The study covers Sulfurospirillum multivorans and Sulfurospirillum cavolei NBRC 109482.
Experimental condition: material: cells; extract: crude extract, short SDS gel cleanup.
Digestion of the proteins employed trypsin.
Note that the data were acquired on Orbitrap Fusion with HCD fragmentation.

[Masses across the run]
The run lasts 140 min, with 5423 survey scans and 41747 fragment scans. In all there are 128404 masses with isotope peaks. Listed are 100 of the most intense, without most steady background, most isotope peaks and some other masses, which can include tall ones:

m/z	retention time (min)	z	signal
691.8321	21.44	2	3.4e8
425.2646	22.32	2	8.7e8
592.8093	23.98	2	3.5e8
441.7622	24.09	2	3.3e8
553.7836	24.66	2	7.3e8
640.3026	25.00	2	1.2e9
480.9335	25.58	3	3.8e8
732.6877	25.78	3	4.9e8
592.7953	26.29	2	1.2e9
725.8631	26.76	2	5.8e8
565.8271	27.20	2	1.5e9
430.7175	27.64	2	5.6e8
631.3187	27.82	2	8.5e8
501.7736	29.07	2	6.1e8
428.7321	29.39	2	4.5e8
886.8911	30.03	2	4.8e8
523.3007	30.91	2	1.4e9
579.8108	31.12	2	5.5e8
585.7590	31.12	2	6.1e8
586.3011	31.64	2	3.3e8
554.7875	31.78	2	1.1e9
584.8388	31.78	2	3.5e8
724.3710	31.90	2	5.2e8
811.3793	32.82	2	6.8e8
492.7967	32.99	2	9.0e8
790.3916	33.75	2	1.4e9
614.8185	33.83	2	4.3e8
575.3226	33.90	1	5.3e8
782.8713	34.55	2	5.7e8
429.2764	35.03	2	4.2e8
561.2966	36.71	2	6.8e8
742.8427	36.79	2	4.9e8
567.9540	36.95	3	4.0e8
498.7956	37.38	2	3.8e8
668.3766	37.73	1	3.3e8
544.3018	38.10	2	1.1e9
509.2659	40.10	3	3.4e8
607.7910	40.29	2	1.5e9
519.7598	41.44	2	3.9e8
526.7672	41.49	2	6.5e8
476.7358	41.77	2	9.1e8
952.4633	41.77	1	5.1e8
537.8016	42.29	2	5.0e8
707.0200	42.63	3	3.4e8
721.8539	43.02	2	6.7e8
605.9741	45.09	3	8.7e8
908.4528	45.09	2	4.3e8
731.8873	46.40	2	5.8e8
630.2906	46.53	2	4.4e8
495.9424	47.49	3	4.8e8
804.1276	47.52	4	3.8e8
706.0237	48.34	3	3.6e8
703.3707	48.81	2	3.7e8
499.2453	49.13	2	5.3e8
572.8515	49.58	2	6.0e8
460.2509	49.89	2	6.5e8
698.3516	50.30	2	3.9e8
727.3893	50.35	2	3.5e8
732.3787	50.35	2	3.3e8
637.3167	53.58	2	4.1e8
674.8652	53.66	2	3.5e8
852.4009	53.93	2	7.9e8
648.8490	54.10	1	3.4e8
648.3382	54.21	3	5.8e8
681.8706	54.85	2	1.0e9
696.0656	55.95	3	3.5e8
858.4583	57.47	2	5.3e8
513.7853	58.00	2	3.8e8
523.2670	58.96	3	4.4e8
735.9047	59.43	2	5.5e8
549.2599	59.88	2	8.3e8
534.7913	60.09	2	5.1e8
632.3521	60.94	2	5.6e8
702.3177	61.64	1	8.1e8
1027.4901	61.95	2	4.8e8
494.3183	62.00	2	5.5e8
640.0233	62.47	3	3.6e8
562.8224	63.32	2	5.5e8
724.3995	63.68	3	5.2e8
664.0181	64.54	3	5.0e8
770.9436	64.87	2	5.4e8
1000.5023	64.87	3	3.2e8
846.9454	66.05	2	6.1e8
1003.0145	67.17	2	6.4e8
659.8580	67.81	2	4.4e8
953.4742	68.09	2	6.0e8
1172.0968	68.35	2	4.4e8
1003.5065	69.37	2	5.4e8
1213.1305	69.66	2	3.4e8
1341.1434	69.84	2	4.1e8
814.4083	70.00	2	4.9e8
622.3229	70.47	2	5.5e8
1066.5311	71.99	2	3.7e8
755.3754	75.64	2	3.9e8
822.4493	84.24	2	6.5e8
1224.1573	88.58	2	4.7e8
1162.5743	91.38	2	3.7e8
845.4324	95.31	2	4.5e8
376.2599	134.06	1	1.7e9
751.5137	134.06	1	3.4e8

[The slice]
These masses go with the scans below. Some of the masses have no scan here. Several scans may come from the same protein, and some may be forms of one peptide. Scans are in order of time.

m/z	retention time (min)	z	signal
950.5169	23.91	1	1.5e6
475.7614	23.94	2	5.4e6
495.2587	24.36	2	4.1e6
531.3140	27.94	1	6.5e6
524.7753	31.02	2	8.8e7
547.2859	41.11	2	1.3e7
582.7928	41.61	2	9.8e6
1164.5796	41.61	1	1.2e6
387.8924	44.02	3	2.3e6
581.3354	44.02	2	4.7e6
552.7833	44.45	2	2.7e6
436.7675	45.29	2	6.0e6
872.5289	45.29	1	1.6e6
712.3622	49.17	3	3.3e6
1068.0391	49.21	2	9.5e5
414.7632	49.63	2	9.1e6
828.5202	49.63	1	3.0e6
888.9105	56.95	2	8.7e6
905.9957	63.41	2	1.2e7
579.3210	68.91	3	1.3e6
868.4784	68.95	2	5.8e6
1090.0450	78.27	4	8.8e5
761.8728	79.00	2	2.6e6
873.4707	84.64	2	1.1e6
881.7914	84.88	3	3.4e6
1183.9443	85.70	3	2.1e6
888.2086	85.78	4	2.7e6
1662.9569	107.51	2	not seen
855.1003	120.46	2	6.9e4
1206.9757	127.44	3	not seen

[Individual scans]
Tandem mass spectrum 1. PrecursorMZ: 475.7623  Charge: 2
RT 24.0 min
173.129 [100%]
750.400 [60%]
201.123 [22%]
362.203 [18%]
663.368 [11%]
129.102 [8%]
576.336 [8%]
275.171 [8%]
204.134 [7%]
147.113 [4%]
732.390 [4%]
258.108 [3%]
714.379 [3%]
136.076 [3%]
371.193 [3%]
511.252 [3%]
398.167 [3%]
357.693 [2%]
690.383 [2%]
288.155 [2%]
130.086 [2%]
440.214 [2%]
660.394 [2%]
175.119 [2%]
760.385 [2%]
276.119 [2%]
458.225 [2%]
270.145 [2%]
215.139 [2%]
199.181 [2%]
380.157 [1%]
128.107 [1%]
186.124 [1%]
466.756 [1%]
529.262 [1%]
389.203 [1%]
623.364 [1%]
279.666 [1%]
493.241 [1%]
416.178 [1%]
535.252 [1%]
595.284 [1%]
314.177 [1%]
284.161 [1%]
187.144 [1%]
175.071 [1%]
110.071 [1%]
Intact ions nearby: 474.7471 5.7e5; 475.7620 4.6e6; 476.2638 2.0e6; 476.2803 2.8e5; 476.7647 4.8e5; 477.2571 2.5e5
Explained peaks:
| m/z | ion |
|---|---|
| 147.113 | y(1) +K |
| 204.134 | y(2) +G |
| 275.171 | y(3) +A |
| 362.203 | y(4) +S |
| 576.336 | y(6) +TI |
| 663.368 | y(7) +S |
| 750.400 | y(8) +S |
| 201.123 | b(2) +SL |
| 288.155 | b(3) +S |
| 129.102 | y(1)-H2O |
| 130.086 | y(1)-NH3 |
| 186.124 | y(2)-H2O |
| 279.666 | y(6)-H2O 2+ |
| 732.390 | y(8)-H2O |
| 270.145 | b(3)-H2O |
| 458.225 | b(5)-H2O |
| 173.129 | a(2) |
| 466.756 | precursor-H2O 2+ |
| 175.071 | int(SS) |
| 187.144 | int(TI-CO) |
| 215.139 | int(TI) |
| 258.108 | int(SST-H2O) |
| 276.119 | int(SST) |
| 389.203 | int(LSST) |
First choice: SLSSTISAGK
Estimated probability: 99%
Source protein: rRNA methyltransferase (SMUL_1385, A0AA86AL66)

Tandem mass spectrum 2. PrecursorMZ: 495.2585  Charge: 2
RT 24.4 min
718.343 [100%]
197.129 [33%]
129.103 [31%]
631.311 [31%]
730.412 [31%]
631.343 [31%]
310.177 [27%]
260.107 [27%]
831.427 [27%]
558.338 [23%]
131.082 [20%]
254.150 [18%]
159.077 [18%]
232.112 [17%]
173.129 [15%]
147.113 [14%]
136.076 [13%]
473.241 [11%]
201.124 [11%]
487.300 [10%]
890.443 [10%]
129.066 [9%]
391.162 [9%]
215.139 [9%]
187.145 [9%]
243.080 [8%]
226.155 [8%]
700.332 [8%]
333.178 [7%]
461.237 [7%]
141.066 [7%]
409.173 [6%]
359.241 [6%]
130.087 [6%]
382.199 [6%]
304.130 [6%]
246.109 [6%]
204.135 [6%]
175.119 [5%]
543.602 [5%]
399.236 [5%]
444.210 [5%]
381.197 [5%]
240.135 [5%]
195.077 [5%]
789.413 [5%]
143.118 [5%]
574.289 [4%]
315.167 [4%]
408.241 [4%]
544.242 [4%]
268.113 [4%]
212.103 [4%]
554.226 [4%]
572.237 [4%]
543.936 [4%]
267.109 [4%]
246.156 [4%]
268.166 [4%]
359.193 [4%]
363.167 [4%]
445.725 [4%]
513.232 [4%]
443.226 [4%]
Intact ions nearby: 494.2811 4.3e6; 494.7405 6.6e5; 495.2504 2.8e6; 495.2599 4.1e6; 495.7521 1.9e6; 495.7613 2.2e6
Explained peaks:
| m/z | ion |
|---|---|
| 147.113 | y(1) +K |
| 204.135 | y(2) +G |
| 333.178 | y(3) +E |
| 461.237 | y(4) +Q |
| 631.343 | y(6) +GI |
| 730.412 | y(7) +V |
| 890.443 | y(8) +C[Carbamidomethyl] |
| 445.725 | y(8) 2+ |
| 260.107 | b(2) +VC[Carbamidomethyl] |
| 129.103 | y(1)-H2O |
| 130.087 | y(1)-NH3 |
| 315.167 | y(3)-H2O |
| 443.226 | y(4)-H2O |
| 444.210 | y(4)-NH3 |
| 232.112 | a(2) |
First choice: VC[Carbamidomethyl]VGIQEGK
Estimated probability: 99%
Source protein: ATP phosphoribosyltransferase (hisG, A0AA86DXH6)
Further peaks fit a co-eluting peptide: GTISGTYYK [z=2] - b(2) 159.077, y(2) 310.177, b(4) 359.193, y(3) 473.241, y(4) 574.289, y(5) 631.311, y(6) 718.343, y(7) 831.427

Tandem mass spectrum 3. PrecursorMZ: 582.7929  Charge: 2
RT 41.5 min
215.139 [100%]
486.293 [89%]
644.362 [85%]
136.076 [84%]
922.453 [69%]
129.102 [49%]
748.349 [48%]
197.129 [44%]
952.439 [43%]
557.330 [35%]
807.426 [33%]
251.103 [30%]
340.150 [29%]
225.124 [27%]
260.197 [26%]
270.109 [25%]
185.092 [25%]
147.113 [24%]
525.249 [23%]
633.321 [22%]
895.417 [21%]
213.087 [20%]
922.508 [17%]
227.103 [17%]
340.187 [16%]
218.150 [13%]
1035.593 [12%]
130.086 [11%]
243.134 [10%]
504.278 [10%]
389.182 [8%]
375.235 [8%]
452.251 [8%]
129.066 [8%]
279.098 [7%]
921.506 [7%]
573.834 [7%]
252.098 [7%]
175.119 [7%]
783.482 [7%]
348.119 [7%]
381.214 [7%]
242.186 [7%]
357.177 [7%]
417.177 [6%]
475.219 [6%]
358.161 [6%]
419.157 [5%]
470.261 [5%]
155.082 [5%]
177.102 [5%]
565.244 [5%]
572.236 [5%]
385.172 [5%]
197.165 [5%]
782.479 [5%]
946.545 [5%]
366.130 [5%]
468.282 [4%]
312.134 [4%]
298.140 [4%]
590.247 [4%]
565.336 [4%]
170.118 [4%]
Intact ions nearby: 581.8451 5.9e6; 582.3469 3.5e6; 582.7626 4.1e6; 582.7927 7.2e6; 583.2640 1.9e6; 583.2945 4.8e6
Explained peaks:
| m/z | ion |
|---|---|
| 147.113 | y(1) +K |
| 260.197 | y(2) +L |
| 486.293 | y(4) +PE |
| 557.330 | y(5) +A |
| 644.362 | y(6) +S |
| 807.426 | y(7) +Y |
| 922.453 | y(8) +D |
| 243.134 | b(2) +EI |
| 358.161 | b(3) +D |
| 129.102 | y(1)-H2O |
| 130.086 | y(1)-NH3 |
| 242.186 | y(2)-H2O |
| 468.282 | y(4)-H2O |
| 225.124 | b(2)-H2O |
| 340.150 | b(3)-H2O |
| 590.247 | b(5)-H2O |
| 215.139 | a(2) |
| 227.103 | int(PE) |
| 251.103 | int(YS) |
| 279.098 | int(DY) |
| 298.140 | int(APE) |
| 340.187 | int(PEL) |
| 348.119 | int(DYS-H2O) |
| 366.130 | int(DYS) |
| 385.172 | int(SAPE) |
| 136.076 | imm. Y |
First choice: EIDYSAPELK
Estimated probability: 99%
Source protein: ATP phosphoribosyltransferase (hisG, A0AA86DXH6)
Further peaks fit a co-eluting peptide: DPGFDEESLR [z=2] - y(1) 175.119, b(2) 213.087, b(3) 270.109, y(3) 375.235, b(4) 417.177, y(4) 504.278, y(5) 633.321, y(6) 748.349, y(7) 895.417, y(8) 952.439

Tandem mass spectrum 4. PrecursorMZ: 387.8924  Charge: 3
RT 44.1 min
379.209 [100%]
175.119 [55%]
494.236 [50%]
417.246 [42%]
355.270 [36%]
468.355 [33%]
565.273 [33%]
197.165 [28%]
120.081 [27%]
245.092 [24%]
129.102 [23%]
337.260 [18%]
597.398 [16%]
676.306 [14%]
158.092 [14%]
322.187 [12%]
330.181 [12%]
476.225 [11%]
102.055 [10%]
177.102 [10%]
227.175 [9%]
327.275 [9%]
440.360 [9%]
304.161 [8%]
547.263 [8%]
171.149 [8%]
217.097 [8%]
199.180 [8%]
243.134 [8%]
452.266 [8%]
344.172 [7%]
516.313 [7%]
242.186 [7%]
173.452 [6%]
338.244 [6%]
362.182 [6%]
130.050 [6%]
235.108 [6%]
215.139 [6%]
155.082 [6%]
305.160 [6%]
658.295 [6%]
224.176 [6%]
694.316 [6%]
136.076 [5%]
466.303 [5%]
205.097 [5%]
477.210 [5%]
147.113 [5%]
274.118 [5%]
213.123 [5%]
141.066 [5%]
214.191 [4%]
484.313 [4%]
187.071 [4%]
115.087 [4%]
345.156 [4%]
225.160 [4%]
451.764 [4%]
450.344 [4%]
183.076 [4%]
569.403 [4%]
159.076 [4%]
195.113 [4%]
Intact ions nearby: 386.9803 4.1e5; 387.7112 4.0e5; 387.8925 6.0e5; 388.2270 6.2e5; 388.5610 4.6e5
Explained peaks:
| m/z | ion |
|---|---|
| 175.119 | y(1) +R |
| 322.187 | y(2) +F |
| 379.209 | y(3) +G |
| 494.236 | y(4) +D |
| 565.273 | y(5) +A |
| 694.316 | y(6) +E |
| 242.186 | b(2) +KL |
| 355.270 | b(3) +I |
| 468.355 | b(4) +L |
| 597.398 | b(5) +E |
| 158.092 | y(1)-NH3 |
| 305.160 | y(2)-NH3 |
| 362.182 | y(3)-NH3 |
| 476.225 | y(4)-H2O |
| 477.210 | y(4)-NH3 |
| 547.263 | y(5)-H2O |
| 676.306 | y(6)-H2O |
| 224.176 | b(2)-H2O |
| 225.160 | b(2)-NH3 |
| 337.260 | b(3)-H2O |
| 338.244 | b(3)-NH3 |
| 450.344 | b(4)-H2O |
| 214.191 | a(2) |
| 327.275 | a(3) |
| 440.360 | a(4) |
| 569.403 | a(5) |
| 159.076 | int(AD-CO) |
| 177.102 | int(GF-CO) |
| 187.071 | int(AD) |
| 199.180 | int(LI-CO) |
| 205.097 | int(GF) |
| 215.139 | int(LE-CO) |
| 227.175 | int(LI) |
| 243.134 | int(LE) |
| 102.055 | imm. E |
| 120.081 | imm. F |
First choice: KLILEADGFR
Estimated probability: 99%
Source protein: ATP phosphoribosyltransferase (hisG, A0AA86DXH6)

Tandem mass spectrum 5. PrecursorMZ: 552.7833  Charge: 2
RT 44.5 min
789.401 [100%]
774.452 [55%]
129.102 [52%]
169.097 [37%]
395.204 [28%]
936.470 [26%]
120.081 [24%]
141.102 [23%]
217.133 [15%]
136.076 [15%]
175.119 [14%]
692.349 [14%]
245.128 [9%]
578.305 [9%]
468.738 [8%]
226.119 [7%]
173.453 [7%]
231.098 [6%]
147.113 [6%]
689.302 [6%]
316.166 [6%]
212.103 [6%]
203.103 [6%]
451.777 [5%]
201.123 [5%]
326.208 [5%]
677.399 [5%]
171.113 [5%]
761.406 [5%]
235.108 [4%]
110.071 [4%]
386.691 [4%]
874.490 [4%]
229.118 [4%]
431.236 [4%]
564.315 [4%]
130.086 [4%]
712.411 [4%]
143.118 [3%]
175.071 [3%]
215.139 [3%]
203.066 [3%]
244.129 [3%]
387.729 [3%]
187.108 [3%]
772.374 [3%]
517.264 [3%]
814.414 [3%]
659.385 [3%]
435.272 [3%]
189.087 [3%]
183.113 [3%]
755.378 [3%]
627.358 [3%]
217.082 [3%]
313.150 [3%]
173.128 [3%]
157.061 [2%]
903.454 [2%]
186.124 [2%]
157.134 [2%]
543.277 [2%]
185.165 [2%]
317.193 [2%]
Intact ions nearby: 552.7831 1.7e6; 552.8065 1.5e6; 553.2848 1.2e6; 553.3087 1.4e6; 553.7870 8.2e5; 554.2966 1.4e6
Explained peaks:
| m/z | ion |
|---|---|
| 175.119 | y(1) +R |
| 317.193 | y(3) +AA |
| 431.236 | y(4) +N |
| 578.305 | y(5) +F |
| 692.349 | y(6) +N |
| 789.401 | y(7) +P |
| 395.204 | y(7) 2+ |
| 936.470 | y(8) +F |
| 468.738 | y(8) 2+ |
| 517.264 | y(9) 2+ +P |
| 169.097 | b(2) +AP |
| 316.166 | b(3) +F |
| 772.374 | y(7)-NH3 |
| 386.691 | y(7)-NH3 2+ |
| 141.102 | a(2) |
| 212.103 | int(PN) |
| 217.133 | int(PF-CO) |
| 245.128 | int(PF) |
| 120.081 | imm. F |
First choice: APFPNFNAAR
Estimated probability: 99%
Source protein: Arsenate reductase, chain B (SMUL_3147, A0AA86DZH0)

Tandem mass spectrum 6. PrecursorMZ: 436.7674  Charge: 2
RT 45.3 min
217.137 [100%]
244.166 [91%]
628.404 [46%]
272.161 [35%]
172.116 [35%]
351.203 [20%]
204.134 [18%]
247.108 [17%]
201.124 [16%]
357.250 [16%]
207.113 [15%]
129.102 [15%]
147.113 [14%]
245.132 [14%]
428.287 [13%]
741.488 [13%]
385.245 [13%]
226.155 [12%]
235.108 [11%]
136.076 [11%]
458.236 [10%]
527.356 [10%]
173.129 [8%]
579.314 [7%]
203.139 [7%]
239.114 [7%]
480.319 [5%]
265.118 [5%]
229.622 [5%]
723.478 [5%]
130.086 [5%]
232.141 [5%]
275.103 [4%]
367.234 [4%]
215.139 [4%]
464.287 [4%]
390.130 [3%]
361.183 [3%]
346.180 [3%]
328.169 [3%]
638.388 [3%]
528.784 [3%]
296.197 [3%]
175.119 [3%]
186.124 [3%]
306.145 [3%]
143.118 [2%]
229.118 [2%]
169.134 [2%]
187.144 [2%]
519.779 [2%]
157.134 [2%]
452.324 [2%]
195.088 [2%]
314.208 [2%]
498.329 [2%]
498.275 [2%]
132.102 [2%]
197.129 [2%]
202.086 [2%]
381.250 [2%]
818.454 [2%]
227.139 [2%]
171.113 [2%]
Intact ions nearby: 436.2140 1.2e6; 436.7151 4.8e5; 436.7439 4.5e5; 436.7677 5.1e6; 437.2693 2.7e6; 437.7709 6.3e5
Explained peaks:
| m/z | ion |
|---|---|
| 147.113 | y(1) +K |
| 244.166 | y(2) +P |
| 357.250 | y(3) +L |
| 428.287 | y(4) +A |
| 527.356 | y(5) +V |
| 628.404 | y(6) +T |
| 741.488 | y(7) +L |
| 245.132 | b(2) +ML |
| 346.180 | b(3) +T |
| 129.102 | y(1)-H2O |
| 130.086 | y(1)-NH3 |
| 226.155 | y(2)-H2O |
| 227.139 | y(2)-NH3 |
| 723.478 | y(7)-H2O |
| 328.169 | b(3)-H2O |
| 498.275 | b(5)-H2O |
| 217.137 | a(2) |
| 143.118 | int(VA-CO) |
| 171.113 | int(VA) |
| 173.129 | int(TV-CO) |
| 187.144 | int(LT-CO) |
| 197.129 | int(LT-H2O) |
| 201.124 | int(TV) |
| 215.139 | int(LT) |
| 272.161 | int(TVA) |
| 296.197 | int(LTV-H2O) |
| 314.208 | int(LTV) |
| 381.250 | int(VALP) |
| 385.245 | int(LTVA) |
First choice: MLTVALPK
Estimated probability: 99%
Source protein: ATP phosphoribosyltransferase (hisG, A0AA86DXH6)

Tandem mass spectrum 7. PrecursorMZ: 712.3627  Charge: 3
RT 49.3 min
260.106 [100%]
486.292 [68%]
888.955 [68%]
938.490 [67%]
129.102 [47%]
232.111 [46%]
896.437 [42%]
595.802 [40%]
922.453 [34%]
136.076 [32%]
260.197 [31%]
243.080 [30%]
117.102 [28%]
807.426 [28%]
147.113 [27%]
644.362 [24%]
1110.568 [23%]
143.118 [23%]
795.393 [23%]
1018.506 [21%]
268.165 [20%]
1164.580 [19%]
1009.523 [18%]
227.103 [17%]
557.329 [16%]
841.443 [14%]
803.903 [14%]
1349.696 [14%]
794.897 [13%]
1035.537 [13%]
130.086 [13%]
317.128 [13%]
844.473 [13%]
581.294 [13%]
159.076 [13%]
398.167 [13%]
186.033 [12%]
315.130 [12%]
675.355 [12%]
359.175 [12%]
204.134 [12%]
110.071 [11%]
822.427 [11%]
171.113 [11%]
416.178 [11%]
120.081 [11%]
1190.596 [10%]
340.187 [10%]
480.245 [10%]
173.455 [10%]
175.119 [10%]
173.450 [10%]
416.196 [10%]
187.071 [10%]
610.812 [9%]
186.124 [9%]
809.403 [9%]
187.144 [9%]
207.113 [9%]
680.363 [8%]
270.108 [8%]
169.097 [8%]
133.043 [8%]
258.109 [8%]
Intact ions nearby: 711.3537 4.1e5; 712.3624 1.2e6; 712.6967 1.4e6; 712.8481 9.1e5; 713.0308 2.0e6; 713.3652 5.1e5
Relative to scan 3, the neutral mass is about 970.50 Da heavier. Shared peaks include that scan's y(1), y(2), y(4), y(5), y(6), y(7) and y(8).
Explained peaks:
| m/z | ion |
|---|---|
| 147.113 | y(1) +K |
| 260.197 | y(2) +L |
| 486.292 | y(4) +PE |
| 557.329 | y(5) +A |
| 644.362 | y(6) +S |
| 807.426 | y(7) +Y |
| 922.453 | y(8) +D |
| 1035.537 | y(9) +I |
| 1164.580 | y(10) +E |
| 1349.696 | y(12) +GK |
| 675.355 | y(12) 2+ |
| 803.903 | y(14) 2+ +QE |
| 888.955 | y(16) 2+ +GI |
| 938.490 | y(17) 2+ +V |
| 1018.506 | y(18) 2+ +C[Carbamidomethyl] |
| 260.106 | b(2) +VC[Carbamidomethyl] |
| 359.175 | b(3) +V |
| 416.196 | b(4) +G |
| 129.102 | y(1)-H2O |
| 130.086 | y(1)-NH3 |
| 794.897 | y(14)-H2O 2+ |
| 795.393 | y(14)-NH3 2+ |
| 232.111 | a(2) |
| 143.118 | int(GI-CO) |
| 159.076 | int(SA) |
| 169.097 | int(AP) |
| 171.113 | int(GI) |
| 186.124 | int(GK) |
| 227.103 | int(PE) |
| 258.109 | int(QE) |
| 317.128 | int(C[Carbamidomethyl]VG) |
| 340.187 | int(PEL) |
| 133.043 | imm. C(cam) |
| 136.076 | imm. Y |
First choice: VC[Carbamidomethyl]VGIQEGKEIDYSAPELK
Estimated probability: 99%
Source protein: ATP phosphoribosyltransferase (hisG, A0AA86DXH6)
Further peaks fit a co-eluting peptide: DAQTLSEVTFEGK [z=2] - b(2) 187.071, y(2) 204.134, b(3) 315.130, b(4) 416.178, y(4) 480.245, y(5) 581.294, y(6) 680.363, y(7) 809.403, y(8) 896.437, y(9) 1009.523, y(10) 1110.568

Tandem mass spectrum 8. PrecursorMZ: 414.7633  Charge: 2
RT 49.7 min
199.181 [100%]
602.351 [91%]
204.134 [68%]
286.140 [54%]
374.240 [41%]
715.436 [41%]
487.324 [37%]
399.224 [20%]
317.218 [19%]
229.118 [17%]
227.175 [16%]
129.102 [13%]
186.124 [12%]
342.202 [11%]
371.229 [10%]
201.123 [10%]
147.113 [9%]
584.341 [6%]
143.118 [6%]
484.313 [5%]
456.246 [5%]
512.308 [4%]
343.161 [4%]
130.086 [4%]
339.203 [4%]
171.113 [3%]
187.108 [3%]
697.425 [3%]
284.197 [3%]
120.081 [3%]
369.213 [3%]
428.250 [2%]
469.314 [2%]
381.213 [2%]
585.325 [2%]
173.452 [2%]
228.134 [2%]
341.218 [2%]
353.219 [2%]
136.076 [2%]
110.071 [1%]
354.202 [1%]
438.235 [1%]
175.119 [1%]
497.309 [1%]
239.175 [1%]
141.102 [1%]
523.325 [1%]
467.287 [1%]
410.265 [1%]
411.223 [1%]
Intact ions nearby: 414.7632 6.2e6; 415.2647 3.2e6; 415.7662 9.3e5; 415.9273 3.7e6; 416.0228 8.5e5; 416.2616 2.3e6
Explained peaks:
| m/z | ion |
|---|---|
| 147.113 | y(1) +K |
| 204.134 | y(2) +G |
| 317.218 | y(3) +I |
| 374.240 | y(4) +G |
| 487.324 | y(5) +L |
| 602.351 | y(6) +D |
| 715.436 | y(7) +L |
| 227.175 | b(2) +LL |
| 342.202 | b(3) +D |
| 512.308 | b(5) +LG |
| 129.102 | y(1)-H2O |
| 130.086 | y(1)-NH3 |
| 186.124 | y(2)-H2O |
| 187.108 | y(2)-NH3 |
| 584.341 | y(6)-H2O |
| 585.325 | y(6)-NH3 |
| 697.425 | y(7)-H2O |
| 199.181 | a(2) |
| 484.313 | a(5) |
| 143.118 | int(LG-CO) |
| 171.113 | int(LG) |
| 201.123 | int(LD-CO) |
| 228.134 | int(GIG) |
| 229.118 | int(LD) |
| 284.197 | int(LGI) |
| 286.140 | int(DLG) |
| 341.218 | int(LGIG) |
| 399.224 | int(LDLG) |
First choice: LLDLGIGK
Estimated probability: 99%
Source protein: ATP phosphoribosyltransferase (hisG, A0AA86DXH6)

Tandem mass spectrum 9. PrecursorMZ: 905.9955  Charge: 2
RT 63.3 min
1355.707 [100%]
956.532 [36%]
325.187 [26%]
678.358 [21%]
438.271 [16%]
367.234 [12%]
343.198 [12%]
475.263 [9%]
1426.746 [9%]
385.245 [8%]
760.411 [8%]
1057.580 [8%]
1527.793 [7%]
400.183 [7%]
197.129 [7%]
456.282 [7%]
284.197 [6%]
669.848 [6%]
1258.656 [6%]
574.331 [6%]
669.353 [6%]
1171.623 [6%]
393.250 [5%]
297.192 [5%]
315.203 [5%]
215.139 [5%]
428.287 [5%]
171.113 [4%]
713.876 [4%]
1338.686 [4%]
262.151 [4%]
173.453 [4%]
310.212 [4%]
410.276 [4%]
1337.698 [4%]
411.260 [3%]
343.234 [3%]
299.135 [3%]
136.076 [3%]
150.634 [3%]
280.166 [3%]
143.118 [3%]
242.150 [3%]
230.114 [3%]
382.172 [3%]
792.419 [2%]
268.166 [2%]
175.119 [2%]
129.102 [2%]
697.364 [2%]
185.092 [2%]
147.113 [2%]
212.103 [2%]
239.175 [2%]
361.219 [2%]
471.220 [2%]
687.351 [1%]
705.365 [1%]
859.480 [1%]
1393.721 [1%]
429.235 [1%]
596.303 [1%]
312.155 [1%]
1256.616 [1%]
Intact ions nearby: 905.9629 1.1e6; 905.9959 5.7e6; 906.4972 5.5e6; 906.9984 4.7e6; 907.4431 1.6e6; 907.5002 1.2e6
Explained peaks:
| m/z | ion |
|---|---|
| 175.119 | y(1) +R |
| 262.151 | y(2) +S |
| 361.219 | y(3) +V |
| 475.263 | y(4) +N |
| 574.331 | y(5) +V |
| 760.411 | y(6) +W |
| 859.480 | y(7) +V |
| 956.532 | y(8) +P |
| 1057.580 | y(9) +T |
| 1171.623 | y(10) +N |
| 1258.656 | y(11) +S |
| 1355.707 | y(12) +P |
| 678.358 | y(12) 2+ |
| 1426.746 | y(13) +A |
| 713.876 | y(13) 2+ |
| 1527.793 | y(14) +T |
| 171.113 | b(2) +GL |
| 284.197 | b(3) +I |
| 385.245 | b(4) +T |
| 456.282 | b(5) +A |
| 1337.698 | y(12)-H2O |
| 1338.686 | y(12)-NH3 |
| 669.353 | y(12)-H2O 2+ |
| 669.848 | y(12)-NH3 2+ |
| 705.365 | y(13)-NH3 2+ |
| 367.234 | b(4)-H2O |
| 438.271 | b(5)-H2O |
| 143.118 | a(2) |
| 428.287 | a(5) |
| 185.092 | int(PS) |
| 197.129 | int(PV) |
| 215.139 | int(IT) |
| 299.135 | int(PSN) |
| 400.183 | int(PSNT) |
| 596.303 | int(PSNTPV) |
First choice: GLITAPSNTPVWVNVSR
Estimated probability: 99%
Source protein: 2-oxoglutarate oxidoreductase, delta subunit (oorD, A0AA86DY19)

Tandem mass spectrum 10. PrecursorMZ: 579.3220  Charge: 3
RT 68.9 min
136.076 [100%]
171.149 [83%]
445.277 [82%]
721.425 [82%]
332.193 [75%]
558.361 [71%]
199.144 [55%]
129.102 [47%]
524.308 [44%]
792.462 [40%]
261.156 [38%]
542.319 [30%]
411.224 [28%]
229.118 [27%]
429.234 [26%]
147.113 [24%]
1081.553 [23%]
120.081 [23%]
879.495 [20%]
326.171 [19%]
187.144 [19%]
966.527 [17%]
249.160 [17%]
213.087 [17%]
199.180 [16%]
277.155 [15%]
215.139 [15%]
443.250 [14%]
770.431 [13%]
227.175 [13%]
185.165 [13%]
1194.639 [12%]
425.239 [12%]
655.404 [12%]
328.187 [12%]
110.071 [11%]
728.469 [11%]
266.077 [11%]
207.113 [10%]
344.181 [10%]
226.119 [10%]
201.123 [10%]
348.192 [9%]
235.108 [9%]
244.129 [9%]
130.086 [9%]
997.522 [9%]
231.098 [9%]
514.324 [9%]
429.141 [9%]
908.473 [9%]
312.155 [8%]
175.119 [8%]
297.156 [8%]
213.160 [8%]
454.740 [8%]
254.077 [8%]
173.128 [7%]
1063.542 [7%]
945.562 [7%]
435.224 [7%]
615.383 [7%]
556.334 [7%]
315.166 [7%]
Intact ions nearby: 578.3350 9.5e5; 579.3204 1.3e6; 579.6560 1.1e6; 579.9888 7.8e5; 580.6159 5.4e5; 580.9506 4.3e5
Explained peaks:
| m/z | ion |
|---|---|
| 147.113 | y(1) +K |
| 261.156 | y(2) +N |
| 332.193 | y(3) +A |
| 445.277 | y(4) +I |
| 558.361 | y(5) +L |
| 721.425 | y(6) +Y |
| 792.462 | y(7) +A |
| 879.495 | y(8) +S |
| 966.527 | y(9) +S |
| 1081.553 | y(10) +D |
| 1194.639 | y(11) +L |
| 199.144 | b(2) +VV |
| 328.187 | b(3) +E |
| 429.234 | b(4) +T |
| 542.319 | b(5) +I |
| 655.404 | b(6) +L |
| 770.431 | b(7) +D |
| 129.102 | y(1)-H2O |
| 130.086 | y(1)-NH3 |
| 244.129 | y(2)-NH3 |
| 315.166 | y(3)-NH3 |
| 1063.542 | y(10)-H2O |
| 411.224 | b(4)-H2O |
| 524.308 | b(5)-H2O |
| 997.522 | b(10)-H2O |
| 171.149 | a(2) |
| 514.324 | a(5) |
| 187.144 | int(TI-CO) |
| 199.180 | int(IL-CO) |
| 201.123 | int(VE-CO) |
| 207.113 | int(AY-CO) |
| 213.087 | int(ET-H2O) |
| 215.139 | int(TI) |
| 227.175 | int(IL) |
| 229.118 | int(VE) |
| 231.098 | int(ET) |
| 235.108 | int(AY) |
| 249.160 | int(YL-CO) |
| 277.155 | int(YL) |
| 326.171 | int(ETI-H2O) |
| 344.181 | int(ETI) |
| 348.192 | int(AYL) |
| 435.224 | int(SAYL) |
| 443.250 | int(VETI) |
| 136.076 | imm. Y |
First choice: VVETILDSSAYLIANK
Estimated probability: 99%
Source protein: ATP phosphoribosyltransferase (hisG, A0AA86DXH6)

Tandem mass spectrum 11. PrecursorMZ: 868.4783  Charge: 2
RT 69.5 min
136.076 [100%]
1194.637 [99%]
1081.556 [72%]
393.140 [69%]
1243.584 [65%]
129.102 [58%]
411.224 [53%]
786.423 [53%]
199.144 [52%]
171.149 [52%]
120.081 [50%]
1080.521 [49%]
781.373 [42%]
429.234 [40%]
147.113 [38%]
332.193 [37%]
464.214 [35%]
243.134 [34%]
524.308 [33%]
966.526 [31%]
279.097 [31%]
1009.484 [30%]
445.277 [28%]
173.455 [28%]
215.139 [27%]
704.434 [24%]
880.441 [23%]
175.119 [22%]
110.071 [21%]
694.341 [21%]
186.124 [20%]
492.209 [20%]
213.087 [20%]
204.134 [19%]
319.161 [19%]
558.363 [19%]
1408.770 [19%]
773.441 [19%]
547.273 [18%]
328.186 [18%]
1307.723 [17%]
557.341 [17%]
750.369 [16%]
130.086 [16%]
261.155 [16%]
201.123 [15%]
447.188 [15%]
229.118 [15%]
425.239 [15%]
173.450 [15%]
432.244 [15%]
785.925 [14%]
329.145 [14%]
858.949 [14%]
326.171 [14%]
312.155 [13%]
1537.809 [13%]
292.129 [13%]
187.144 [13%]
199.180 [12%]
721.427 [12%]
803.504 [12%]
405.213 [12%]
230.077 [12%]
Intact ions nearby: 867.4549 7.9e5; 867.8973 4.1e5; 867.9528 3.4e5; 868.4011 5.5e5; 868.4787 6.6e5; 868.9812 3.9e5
Same neutral mass as scan 10, in a different charge state. Recurring here: that scan's y(2), y(3), y(4), y(5), y(6), y(9), y(10) and y(11).
Explained peaks:
| m/z | ion |
|---|---|
| 147.113 | y(1) +K |
| 261.155 | y(2) +N |
| 332.193 | y(3) +A |
| 445.277 | y(4) +I |
| 558.363 | y(5) +L |
| 721.427 | y(6) +Y |
| 966.526 | y(9) +SSA |
| 1081.556 | y(10) +D |
| 1194.637 | y(11) +L |
| 1307.723 | y(12) +I |
| 1408.770 | y(13) +T |
| 1537.809 | y(14) +E |
| 199.144 | b(2) +VV |
| 328.186 | b(3) +E |
| 429.234 | b(4) +T |
| 129.102 | y(1)-H2O |
| 130.086 | y(1)-NH3 |
| 411.224 | b(4)-H2O |
| 524.308 | b(5)-H2O |
| 171.149 | a(2) |
| 187.144 | int(TI-CO) |
| 201.123 | int(VE-CO) |
| 215.139 | int(TI) |
| 229.118 | int(VE) |
| 136.076 | imm. Y |
First choice: VVETILDSSAYLIANK
Estimated probability: 99%
Source protein: ATP phosphoribosyltransferase (hisG, A0AA86DXH6)

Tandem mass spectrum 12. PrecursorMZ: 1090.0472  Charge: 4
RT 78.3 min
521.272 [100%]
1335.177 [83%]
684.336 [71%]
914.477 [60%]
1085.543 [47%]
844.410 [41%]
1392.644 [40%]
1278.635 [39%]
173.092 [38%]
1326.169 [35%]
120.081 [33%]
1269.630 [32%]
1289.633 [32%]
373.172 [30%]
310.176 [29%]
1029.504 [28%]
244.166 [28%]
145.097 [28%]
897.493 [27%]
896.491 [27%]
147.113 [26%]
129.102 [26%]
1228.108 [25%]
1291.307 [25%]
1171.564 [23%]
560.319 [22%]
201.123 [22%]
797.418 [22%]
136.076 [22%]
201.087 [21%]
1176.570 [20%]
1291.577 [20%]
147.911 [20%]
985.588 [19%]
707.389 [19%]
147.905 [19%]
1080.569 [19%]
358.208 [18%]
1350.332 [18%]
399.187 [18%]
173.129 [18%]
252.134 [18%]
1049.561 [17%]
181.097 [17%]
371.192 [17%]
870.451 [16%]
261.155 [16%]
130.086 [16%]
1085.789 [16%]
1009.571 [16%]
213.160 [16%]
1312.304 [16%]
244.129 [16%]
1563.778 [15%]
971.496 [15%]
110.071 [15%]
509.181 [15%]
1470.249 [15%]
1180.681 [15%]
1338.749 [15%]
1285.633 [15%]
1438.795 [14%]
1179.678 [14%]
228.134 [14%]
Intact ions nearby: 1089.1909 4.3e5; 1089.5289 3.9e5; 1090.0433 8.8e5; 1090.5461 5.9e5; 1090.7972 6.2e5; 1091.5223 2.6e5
Explained peaks: no assignments
First choice: no peptide assigned

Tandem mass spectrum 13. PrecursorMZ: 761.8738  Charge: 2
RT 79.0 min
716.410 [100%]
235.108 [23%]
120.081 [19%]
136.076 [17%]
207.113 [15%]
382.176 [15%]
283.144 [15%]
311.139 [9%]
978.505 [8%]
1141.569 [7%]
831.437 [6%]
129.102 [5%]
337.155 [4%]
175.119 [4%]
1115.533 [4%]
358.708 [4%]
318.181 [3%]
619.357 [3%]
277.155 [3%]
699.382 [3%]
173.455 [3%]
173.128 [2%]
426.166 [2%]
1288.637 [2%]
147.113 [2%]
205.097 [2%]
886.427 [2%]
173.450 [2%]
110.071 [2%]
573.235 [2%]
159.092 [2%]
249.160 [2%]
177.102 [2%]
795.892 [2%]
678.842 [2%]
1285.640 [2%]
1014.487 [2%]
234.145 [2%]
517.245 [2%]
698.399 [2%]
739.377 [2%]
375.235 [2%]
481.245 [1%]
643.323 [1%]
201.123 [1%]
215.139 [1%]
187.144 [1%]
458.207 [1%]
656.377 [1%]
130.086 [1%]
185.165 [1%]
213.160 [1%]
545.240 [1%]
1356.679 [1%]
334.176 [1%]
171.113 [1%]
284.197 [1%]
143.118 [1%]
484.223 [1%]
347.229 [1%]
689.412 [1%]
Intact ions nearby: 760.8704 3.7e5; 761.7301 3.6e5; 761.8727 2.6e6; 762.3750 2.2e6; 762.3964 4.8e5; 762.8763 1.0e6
Explained peaks:
| m/z | ion |
|---|---|
| 175.119 | y(1) +R |
| 375.235 | y(3) +SI |
| 619.357 | y(5) +PF |
| 716.410 | y(6) +P |
| 358.708 | y(6) 2+ |
| 831.437 | y(7) +D |
| 978.505 | y(8) +F |
| 1141.569 | y(9) +Y |
| 1288.637 | y(10) +F |
| 235.108 | b(2) +AY |
| 382.176 | b(3) +F |
| 545.240 | b(4) +Y |
| 698.399 | y(6)-H2O |
| 699.382 | y(6)-NH3 |
| 481.245 | y(8)-NH3 2+ |
| 207.113 | a(2) |
| 517.245 | a(4) |
| 173.128 | int(SI-CO) |
| 201.123 | int(SI) |
| 283.144 | int(YF-CO) |
| 311.139 | int(YF) |
| 426.166 | int(YFD) |
| 458.207 | int(FYF) |
| 573.235 | int(FYFD) |
| 120.081 | imm. F |
| 136.076 | imm. Y |
First choice: AYFYFDPPFSIR
Estimated probability: 99%
Source protein: rRNA methyltransferase (SMUL_1385, A0AA86AL66)

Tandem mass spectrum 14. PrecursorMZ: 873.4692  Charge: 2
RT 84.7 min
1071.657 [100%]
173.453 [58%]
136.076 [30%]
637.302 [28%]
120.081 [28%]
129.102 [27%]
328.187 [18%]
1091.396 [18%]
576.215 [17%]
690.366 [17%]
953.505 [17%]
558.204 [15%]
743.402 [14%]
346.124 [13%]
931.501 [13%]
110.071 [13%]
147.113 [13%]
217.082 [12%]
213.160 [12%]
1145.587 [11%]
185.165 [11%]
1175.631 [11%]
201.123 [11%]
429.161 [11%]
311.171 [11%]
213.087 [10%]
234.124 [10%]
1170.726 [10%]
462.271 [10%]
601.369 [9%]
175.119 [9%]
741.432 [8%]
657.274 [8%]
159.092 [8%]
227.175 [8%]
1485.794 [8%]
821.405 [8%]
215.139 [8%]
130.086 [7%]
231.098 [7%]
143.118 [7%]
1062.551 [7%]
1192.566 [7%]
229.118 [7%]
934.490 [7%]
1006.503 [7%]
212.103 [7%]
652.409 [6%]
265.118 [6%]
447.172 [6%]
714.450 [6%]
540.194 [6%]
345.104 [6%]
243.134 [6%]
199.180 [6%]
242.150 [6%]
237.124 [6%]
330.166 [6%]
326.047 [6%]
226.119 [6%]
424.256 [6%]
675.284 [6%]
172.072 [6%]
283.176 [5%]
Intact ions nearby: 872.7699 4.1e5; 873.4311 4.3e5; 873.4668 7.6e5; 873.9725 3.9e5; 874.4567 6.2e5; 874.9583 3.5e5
Explained peaks:
| m/z | ion |
|---|---|
| 147.113 | y(1) +K |
| 601.369 | y(6) |
| 714.450 | y(7) +L |
| 1071.657 | y(10) +PFL |
| 1170.726 | y(11) +V |
| 217.082 | b(2) +TD |
| 346.124 | b(3) +E |
| 447.172 | b(4) +T |
| 576.215 | b(5) +E |
| 675.284 | b(6) +V |
| 129.102 | y(1)-H2O |
| 130.086 | y(1)-NH3 |
| 201.123 | y(2)-NH3 |
| 429.161 | b(4)-H2O |
| 558.204 | b(5)-H2O |
| 657.274 | b(6)-H2O |
| 330.166 | int(TEV) |
| 120.081 | imm. F |
First choice: TDETEVPFLLAQALAK
Estimated probability: 99%
Source protein: Arsenate reductase, chain A (SMUL_3146, A0AA86AR00)

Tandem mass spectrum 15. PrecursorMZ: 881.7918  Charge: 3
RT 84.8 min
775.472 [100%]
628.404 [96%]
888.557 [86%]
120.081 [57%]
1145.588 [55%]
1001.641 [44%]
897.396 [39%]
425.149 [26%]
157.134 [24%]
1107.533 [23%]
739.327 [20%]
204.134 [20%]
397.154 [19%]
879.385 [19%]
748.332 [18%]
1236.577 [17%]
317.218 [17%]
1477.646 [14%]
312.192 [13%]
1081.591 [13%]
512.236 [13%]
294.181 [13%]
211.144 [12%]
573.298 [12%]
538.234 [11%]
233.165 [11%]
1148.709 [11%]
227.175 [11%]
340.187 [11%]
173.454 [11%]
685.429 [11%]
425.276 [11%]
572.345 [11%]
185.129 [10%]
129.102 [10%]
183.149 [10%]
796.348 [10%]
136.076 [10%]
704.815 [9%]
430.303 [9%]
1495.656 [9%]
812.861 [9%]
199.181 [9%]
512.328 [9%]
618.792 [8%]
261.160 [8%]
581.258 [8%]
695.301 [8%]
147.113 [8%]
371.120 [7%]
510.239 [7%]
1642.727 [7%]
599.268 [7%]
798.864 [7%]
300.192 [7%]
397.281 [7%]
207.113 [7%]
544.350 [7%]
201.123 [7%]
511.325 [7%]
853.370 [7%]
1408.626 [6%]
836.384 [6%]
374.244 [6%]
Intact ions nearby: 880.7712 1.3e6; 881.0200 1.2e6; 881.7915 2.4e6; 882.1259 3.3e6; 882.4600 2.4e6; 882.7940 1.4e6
Explained peaks:
| m/z | ion |
|---|---|
| 147.113 | y(1) +K |
| 204.134 | y(2) +G |
| 317.218 | y(3) +L |
| 430.303 | y(4) +L |
| 628.404 | y(6) +PT |
| 775.472 | y(7) +F |
| 888.557 | y(8) +L |
| 1001.641 | y(9) +I |
| 1148.709 | y(10) +F |
| 185.129 | b(2) +AI |
| 695.301 | b(6) |
| 796.348 | b(7) +T |
| 897.396 | b(8) +T |
| 1107.533 | b(10) +PL |
| 1236.577 | b(11) +E |
| 618.792 | b(11) 2+ |
| 1408.626 | b(13) +GD |
| 704.815 | b(13) 2+ |
| 1495.656 | b(14) +S |
| 748.332 | b(14) 2+ |
| 1642.727 | b(15) +F |
| 129.102 | y(1)-H2O |
| 300.192 | y(3)-NH3 |
| 879.385 | b(8)-H2O |
| 1477.646 | b(14)-H2O |
| 739.327 | b(14)-H2O 2+ |
| 812.861 | b(15)-H2O 2+ |
| 157.134 | a(2) |
| 183.149 | int(PL-CO) |
| 199.181 | int(IL-CO) |
| 211.144 | int(PL) |
| 227.175 | int(IL) |
| 233.165 | int(FI-CO) |
| 261.160 | int(FI) |
| 294.181 | int(TPL-H2O) |
| 312.192 | int(TPL) |
| 340.187 | int(PLE) |
| 374.244 | int(FIL) |
| 425.276 | int(PTLL) |
| 512.236 | int(PLEGD) |
| 599.268 | int(PLEGDS) |
| 120.081 | imm. F |
First choice: AIDEEHTTPLEGDSFILFPTLLGK
Estimated probability: 99%
Source protein: rRNA methyltransferase (SMUL_1385, A0AA86AL66)

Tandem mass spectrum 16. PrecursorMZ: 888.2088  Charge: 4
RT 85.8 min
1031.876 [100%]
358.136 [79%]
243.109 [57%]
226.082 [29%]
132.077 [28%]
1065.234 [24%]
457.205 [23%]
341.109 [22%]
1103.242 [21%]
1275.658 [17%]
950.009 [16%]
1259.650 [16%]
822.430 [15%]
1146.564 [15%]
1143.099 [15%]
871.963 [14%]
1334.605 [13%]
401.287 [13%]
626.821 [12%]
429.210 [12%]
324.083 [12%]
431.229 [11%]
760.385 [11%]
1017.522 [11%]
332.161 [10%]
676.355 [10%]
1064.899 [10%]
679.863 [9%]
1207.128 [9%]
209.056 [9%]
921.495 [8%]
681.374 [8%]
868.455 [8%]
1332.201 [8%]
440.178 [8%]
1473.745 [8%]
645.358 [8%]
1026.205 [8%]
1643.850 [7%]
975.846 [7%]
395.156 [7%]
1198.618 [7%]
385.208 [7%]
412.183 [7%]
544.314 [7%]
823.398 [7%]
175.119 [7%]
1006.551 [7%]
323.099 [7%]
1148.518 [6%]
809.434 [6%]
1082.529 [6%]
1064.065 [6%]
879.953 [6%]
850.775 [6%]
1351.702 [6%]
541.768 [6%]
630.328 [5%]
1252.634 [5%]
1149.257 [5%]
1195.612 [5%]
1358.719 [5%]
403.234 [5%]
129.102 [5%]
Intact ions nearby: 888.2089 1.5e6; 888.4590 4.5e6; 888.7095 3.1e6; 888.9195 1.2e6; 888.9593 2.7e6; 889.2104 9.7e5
Explained peaks:
| m/z | ion |
|---|---|
| 175.119 | y(1) +R |
| 401.287 | y(3) +LL |
| 645.358 | y(5) +ED |
| 760.385 | y(6) +D |
| 1017.522 | y(8) +EK |
| 1146.564 | y(9) +E |
| 1259.650 | y(10) +L |
| 630.328 | y(10) 2+ |
| 1358.719 | y(11) +V |
| 679.863 | y(11) 2+ |
| 1473.745 | y(12) +D |
| 1643.850 | y(14) +GL |
| 822.430 | y(14) 2+ |
| 871.963 | y(15) 2+ +V |
| 921.495 | y(16) 2+ +V |
| 950.009 | y(17) 2+ +G |
| 1006.551 | y(18) 2+ +I |
| 1064.065 | y(19) 2+ +D |
| 1143.099 | y(21) 2+ +SA |
| 1207.128 | y(22) 2+ +Q |
| 1275.658 | y(23) 2+ +H |
| 850.775 | y(23) 3+ |
| 1332.201 | y(24) 2+ +L |
| 975.846 | y(26) 3+ +YV |
| 1031.876 | y(28) 3+ +PA |
| 1064.899 | y(29) 3+ +V |
| 1103.242 | y(30) 3+ +D |
| 243.109 | b(2) +NQ |
| 358.136 | b(3) +D |
| 457.205 | b(4) +V |
| 1198.618 | y(22)-NH3 2+ |
| 226.082 | b(2)-NH3 |
| 341.109 | b(3)-NH3 |
| 440.178 | b(4)-NH3 |
| 429.210 | a(4) |
| 332.161 | int(PAY) |
| 385.208 | int(DIGV) |
| 431.229 | int(VPAY) |
| 544.314 | int(PAYVL) |
| 681.374 | int(PAYVLH) |
| 1065.234 | y(29) 3+ isotope |
First choice: NQDVPAYVLHQSADIGVVGLDVLEEKDEDLLR
Estimated probability: 99%
Source protein: ATP phosphoribosyltransferase (hisG, A0AA86DXH6)

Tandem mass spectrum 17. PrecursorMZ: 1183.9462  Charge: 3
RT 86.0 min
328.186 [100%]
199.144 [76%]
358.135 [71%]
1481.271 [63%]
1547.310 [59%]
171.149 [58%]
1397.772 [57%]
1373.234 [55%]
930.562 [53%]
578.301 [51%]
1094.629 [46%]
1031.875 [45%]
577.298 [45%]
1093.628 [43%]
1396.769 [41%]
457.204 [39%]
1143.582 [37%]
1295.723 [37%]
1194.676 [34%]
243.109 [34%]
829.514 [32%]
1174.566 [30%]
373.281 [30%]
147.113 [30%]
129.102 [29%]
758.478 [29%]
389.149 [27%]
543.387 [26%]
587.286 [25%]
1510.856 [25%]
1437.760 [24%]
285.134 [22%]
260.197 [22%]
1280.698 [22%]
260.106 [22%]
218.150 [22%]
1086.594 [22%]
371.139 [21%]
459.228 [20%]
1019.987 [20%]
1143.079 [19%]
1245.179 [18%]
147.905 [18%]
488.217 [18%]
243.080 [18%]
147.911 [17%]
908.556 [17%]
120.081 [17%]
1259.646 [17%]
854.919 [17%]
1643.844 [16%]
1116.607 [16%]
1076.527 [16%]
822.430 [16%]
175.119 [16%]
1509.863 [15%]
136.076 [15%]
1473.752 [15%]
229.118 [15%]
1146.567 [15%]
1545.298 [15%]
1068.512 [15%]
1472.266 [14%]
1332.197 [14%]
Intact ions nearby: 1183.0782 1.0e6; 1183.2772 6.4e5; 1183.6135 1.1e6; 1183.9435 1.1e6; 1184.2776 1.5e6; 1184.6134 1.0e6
Same neutral mass as scan 16, in a different charge state and at about the same time. The peaks in common include scan 16's b(4), y(1), y(9), y(10), y(12), y(14), y(14) 2+ and y(24) 2+.
Explained peaks:
| m/z | ion |
|---|---|
| 175.119 | y(1) +R |
| 1146.567 | y(9) |
| 1259.646 | y(10) +L |
| 1473.752 | y(12) +DV |
| 1643.844 | y(14) +GL |
| 822.430 | y(14) 2+ |
| 1332.197 | y(24) 2+ |
| 1547.310 | y(28) 2+ |
| 243.109 | b(2) +NQ |
| 358.135 | b(3) +D |
| 457.204 | b(4) +V |
| 854.919 | b(16) 2+ |
| 328.186 | int(LDV) |
| 136.076 | imm. Y |
First choice: NQDVPAYVLHQSADIGVVGLDVLEEKDEDLLR
Estimated probability: 90%
Source protein: ATP phosphoribosyltransferase (hisG, A0AA86DXH6)

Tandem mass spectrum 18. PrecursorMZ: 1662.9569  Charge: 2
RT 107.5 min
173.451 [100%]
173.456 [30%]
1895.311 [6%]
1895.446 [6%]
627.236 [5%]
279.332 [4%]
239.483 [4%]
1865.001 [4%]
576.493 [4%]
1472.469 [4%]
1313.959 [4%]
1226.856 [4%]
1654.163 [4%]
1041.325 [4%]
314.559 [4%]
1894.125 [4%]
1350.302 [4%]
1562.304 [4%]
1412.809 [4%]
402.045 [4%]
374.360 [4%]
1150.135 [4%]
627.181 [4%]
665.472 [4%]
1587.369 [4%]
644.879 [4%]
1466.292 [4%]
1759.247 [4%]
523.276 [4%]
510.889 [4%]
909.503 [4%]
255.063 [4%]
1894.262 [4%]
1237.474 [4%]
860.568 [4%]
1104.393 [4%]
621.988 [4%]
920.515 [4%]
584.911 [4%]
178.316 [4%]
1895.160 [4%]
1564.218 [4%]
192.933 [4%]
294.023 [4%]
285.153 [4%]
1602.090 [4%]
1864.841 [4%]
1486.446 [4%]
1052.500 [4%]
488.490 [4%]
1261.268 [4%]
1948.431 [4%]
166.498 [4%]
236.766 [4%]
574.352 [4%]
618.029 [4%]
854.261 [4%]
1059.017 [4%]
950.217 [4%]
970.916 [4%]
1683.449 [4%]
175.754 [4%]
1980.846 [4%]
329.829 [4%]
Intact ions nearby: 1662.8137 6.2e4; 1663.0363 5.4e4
Explained peaks: no assignments
First choice: unknown

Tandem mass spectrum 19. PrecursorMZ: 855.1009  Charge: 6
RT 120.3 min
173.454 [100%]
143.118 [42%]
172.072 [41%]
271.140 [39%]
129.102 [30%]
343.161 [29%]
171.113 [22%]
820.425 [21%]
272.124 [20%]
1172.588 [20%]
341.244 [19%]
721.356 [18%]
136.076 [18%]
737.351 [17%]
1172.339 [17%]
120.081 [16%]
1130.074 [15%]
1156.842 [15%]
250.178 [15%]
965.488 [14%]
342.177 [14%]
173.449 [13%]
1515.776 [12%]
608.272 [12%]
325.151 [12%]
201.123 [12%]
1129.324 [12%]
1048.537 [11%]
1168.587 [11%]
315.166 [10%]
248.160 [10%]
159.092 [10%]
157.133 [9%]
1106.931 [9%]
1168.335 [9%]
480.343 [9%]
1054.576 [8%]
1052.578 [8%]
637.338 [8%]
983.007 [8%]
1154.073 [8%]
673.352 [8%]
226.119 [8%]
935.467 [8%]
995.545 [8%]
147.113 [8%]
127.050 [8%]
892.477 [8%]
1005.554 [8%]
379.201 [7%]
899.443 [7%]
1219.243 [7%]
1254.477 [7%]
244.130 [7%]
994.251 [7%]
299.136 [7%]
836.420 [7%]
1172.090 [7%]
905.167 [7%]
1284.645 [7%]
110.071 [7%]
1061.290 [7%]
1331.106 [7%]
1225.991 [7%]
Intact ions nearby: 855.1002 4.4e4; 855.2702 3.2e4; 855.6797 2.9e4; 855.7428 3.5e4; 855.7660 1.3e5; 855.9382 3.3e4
Explained peaks: no assignments
First choice: unassigned

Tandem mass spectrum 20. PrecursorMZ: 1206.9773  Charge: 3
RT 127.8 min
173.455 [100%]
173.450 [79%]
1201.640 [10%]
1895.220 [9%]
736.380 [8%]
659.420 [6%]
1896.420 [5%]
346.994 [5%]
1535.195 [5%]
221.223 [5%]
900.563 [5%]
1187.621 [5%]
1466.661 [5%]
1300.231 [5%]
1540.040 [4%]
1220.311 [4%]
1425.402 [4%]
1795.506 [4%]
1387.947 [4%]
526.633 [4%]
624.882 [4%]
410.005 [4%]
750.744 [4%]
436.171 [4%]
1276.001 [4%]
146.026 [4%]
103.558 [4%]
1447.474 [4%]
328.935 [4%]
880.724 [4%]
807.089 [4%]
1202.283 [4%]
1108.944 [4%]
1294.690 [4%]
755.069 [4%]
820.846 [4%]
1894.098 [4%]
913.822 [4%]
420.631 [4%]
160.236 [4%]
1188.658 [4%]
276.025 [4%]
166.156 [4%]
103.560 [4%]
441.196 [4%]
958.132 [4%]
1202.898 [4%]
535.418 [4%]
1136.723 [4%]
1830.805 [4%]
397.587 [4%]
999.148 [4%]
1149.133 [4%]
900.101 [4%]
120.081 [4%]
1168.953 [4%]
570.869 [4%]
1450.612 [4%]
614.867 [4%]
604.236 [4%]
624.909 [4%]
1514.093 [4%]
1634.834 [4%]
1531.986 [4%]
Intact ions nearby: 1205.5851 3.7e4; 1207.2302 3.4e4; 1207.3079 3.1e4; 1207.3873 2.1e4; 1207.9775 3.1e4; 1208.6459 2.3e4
Explained peaks: no assignments
First choice: unknown

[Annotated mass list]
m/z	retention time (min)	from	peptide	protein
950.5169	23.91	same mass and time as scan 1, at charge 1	SLSSTISAGK	rRNA methyltransferase (A0AA86AL66)
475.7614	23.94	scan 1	SLSSTISAGK	rRNA methyltransferase (A0AA86AL66)
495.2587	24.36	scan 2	VC[Carbamidomethyl]VGIQEGK	hisG
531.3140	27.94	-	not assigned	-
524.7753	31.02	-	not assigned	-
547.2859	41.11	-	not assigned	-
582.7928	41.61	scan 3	EIDYSAPELK	hisG
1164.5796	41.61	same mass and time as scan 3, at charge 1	EIDYSAPELK	hisG
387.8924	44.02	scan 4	KLILEADGFR	hisG
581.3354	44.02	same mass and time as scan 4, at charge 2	KLILEADGFR	hisG
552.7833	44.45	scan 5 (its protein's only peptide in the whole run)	APFPNFNAAR	Arsenate reductase, chain B (A0AA86DZH0) (rests on one peptide)
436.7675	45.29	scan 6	MLTVALPK	hisG
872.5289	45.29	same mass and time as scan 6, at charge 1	MLTVALPK	hisG
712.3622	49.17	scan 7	VC[Carbamidomethyl]VGIQEGKEIDYSAPELK	hisG
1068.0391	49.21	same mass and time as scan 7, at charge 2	VC[Carbamidomethyl]VGIQEGKEIDYSAPELK	hisG
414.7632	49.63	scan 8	LLDLGIGK	hisG
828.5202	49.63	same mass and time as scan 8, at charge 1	LLDLGIGK	hisG
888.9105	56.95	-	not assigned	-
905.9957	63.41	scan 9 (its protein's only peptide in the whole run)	GLITAPSNTPVWVNVSR	oorD (rests on one peptide)
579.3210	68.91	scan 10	VVETILDSSAYLIANK	hisG
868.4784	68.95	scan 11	VVETILDSSAYLIANK	hisG
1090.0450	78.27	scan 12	not assigned	-
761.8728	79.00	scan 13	AYFYFDPPFSIR	rRNA methyltransferase (A0AA86AL66)
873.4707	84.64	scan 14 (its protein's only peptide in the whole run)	TDETEVPFLLAQALAK	Arsenate reductase, chain A (A0AA86AR00) (rests on one peptide)
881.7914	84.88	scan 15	AIDEEHTTPLEGDSFILFPTLLGK	rRNA methyltransferase (A0AA86AL66)
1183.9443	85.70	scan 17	NQDVPAYVLHQSADIGVVGLDVLEEKDEDLLR	hisG
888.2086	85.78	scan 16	NQDVPAYVLHQSADIGVVGLDVLEEKDEDLLR	hisG
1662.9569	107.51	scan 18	not assigned	-
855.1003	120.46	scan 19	not assigned	-
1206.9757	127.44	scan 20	not assigned	-

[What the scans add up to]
- Scans 1, 13 and 15: 3 peptides of rRNA methyltransferase (SMUL_1385, A0AA86AL66). These scans cover residues 5-14, 93-116 and 121-132 of its 191 residues.
- Scans 2, 3, 4, 6, 7, 8, 10, 11, 16 and 17: 8 peptides of ATP phosphoribosyltransferase (hisG, A0AA86DXH6). These scans cover residues 1-8, 33-42, 48-87, 90-108 and 166-181 of its 206 residues.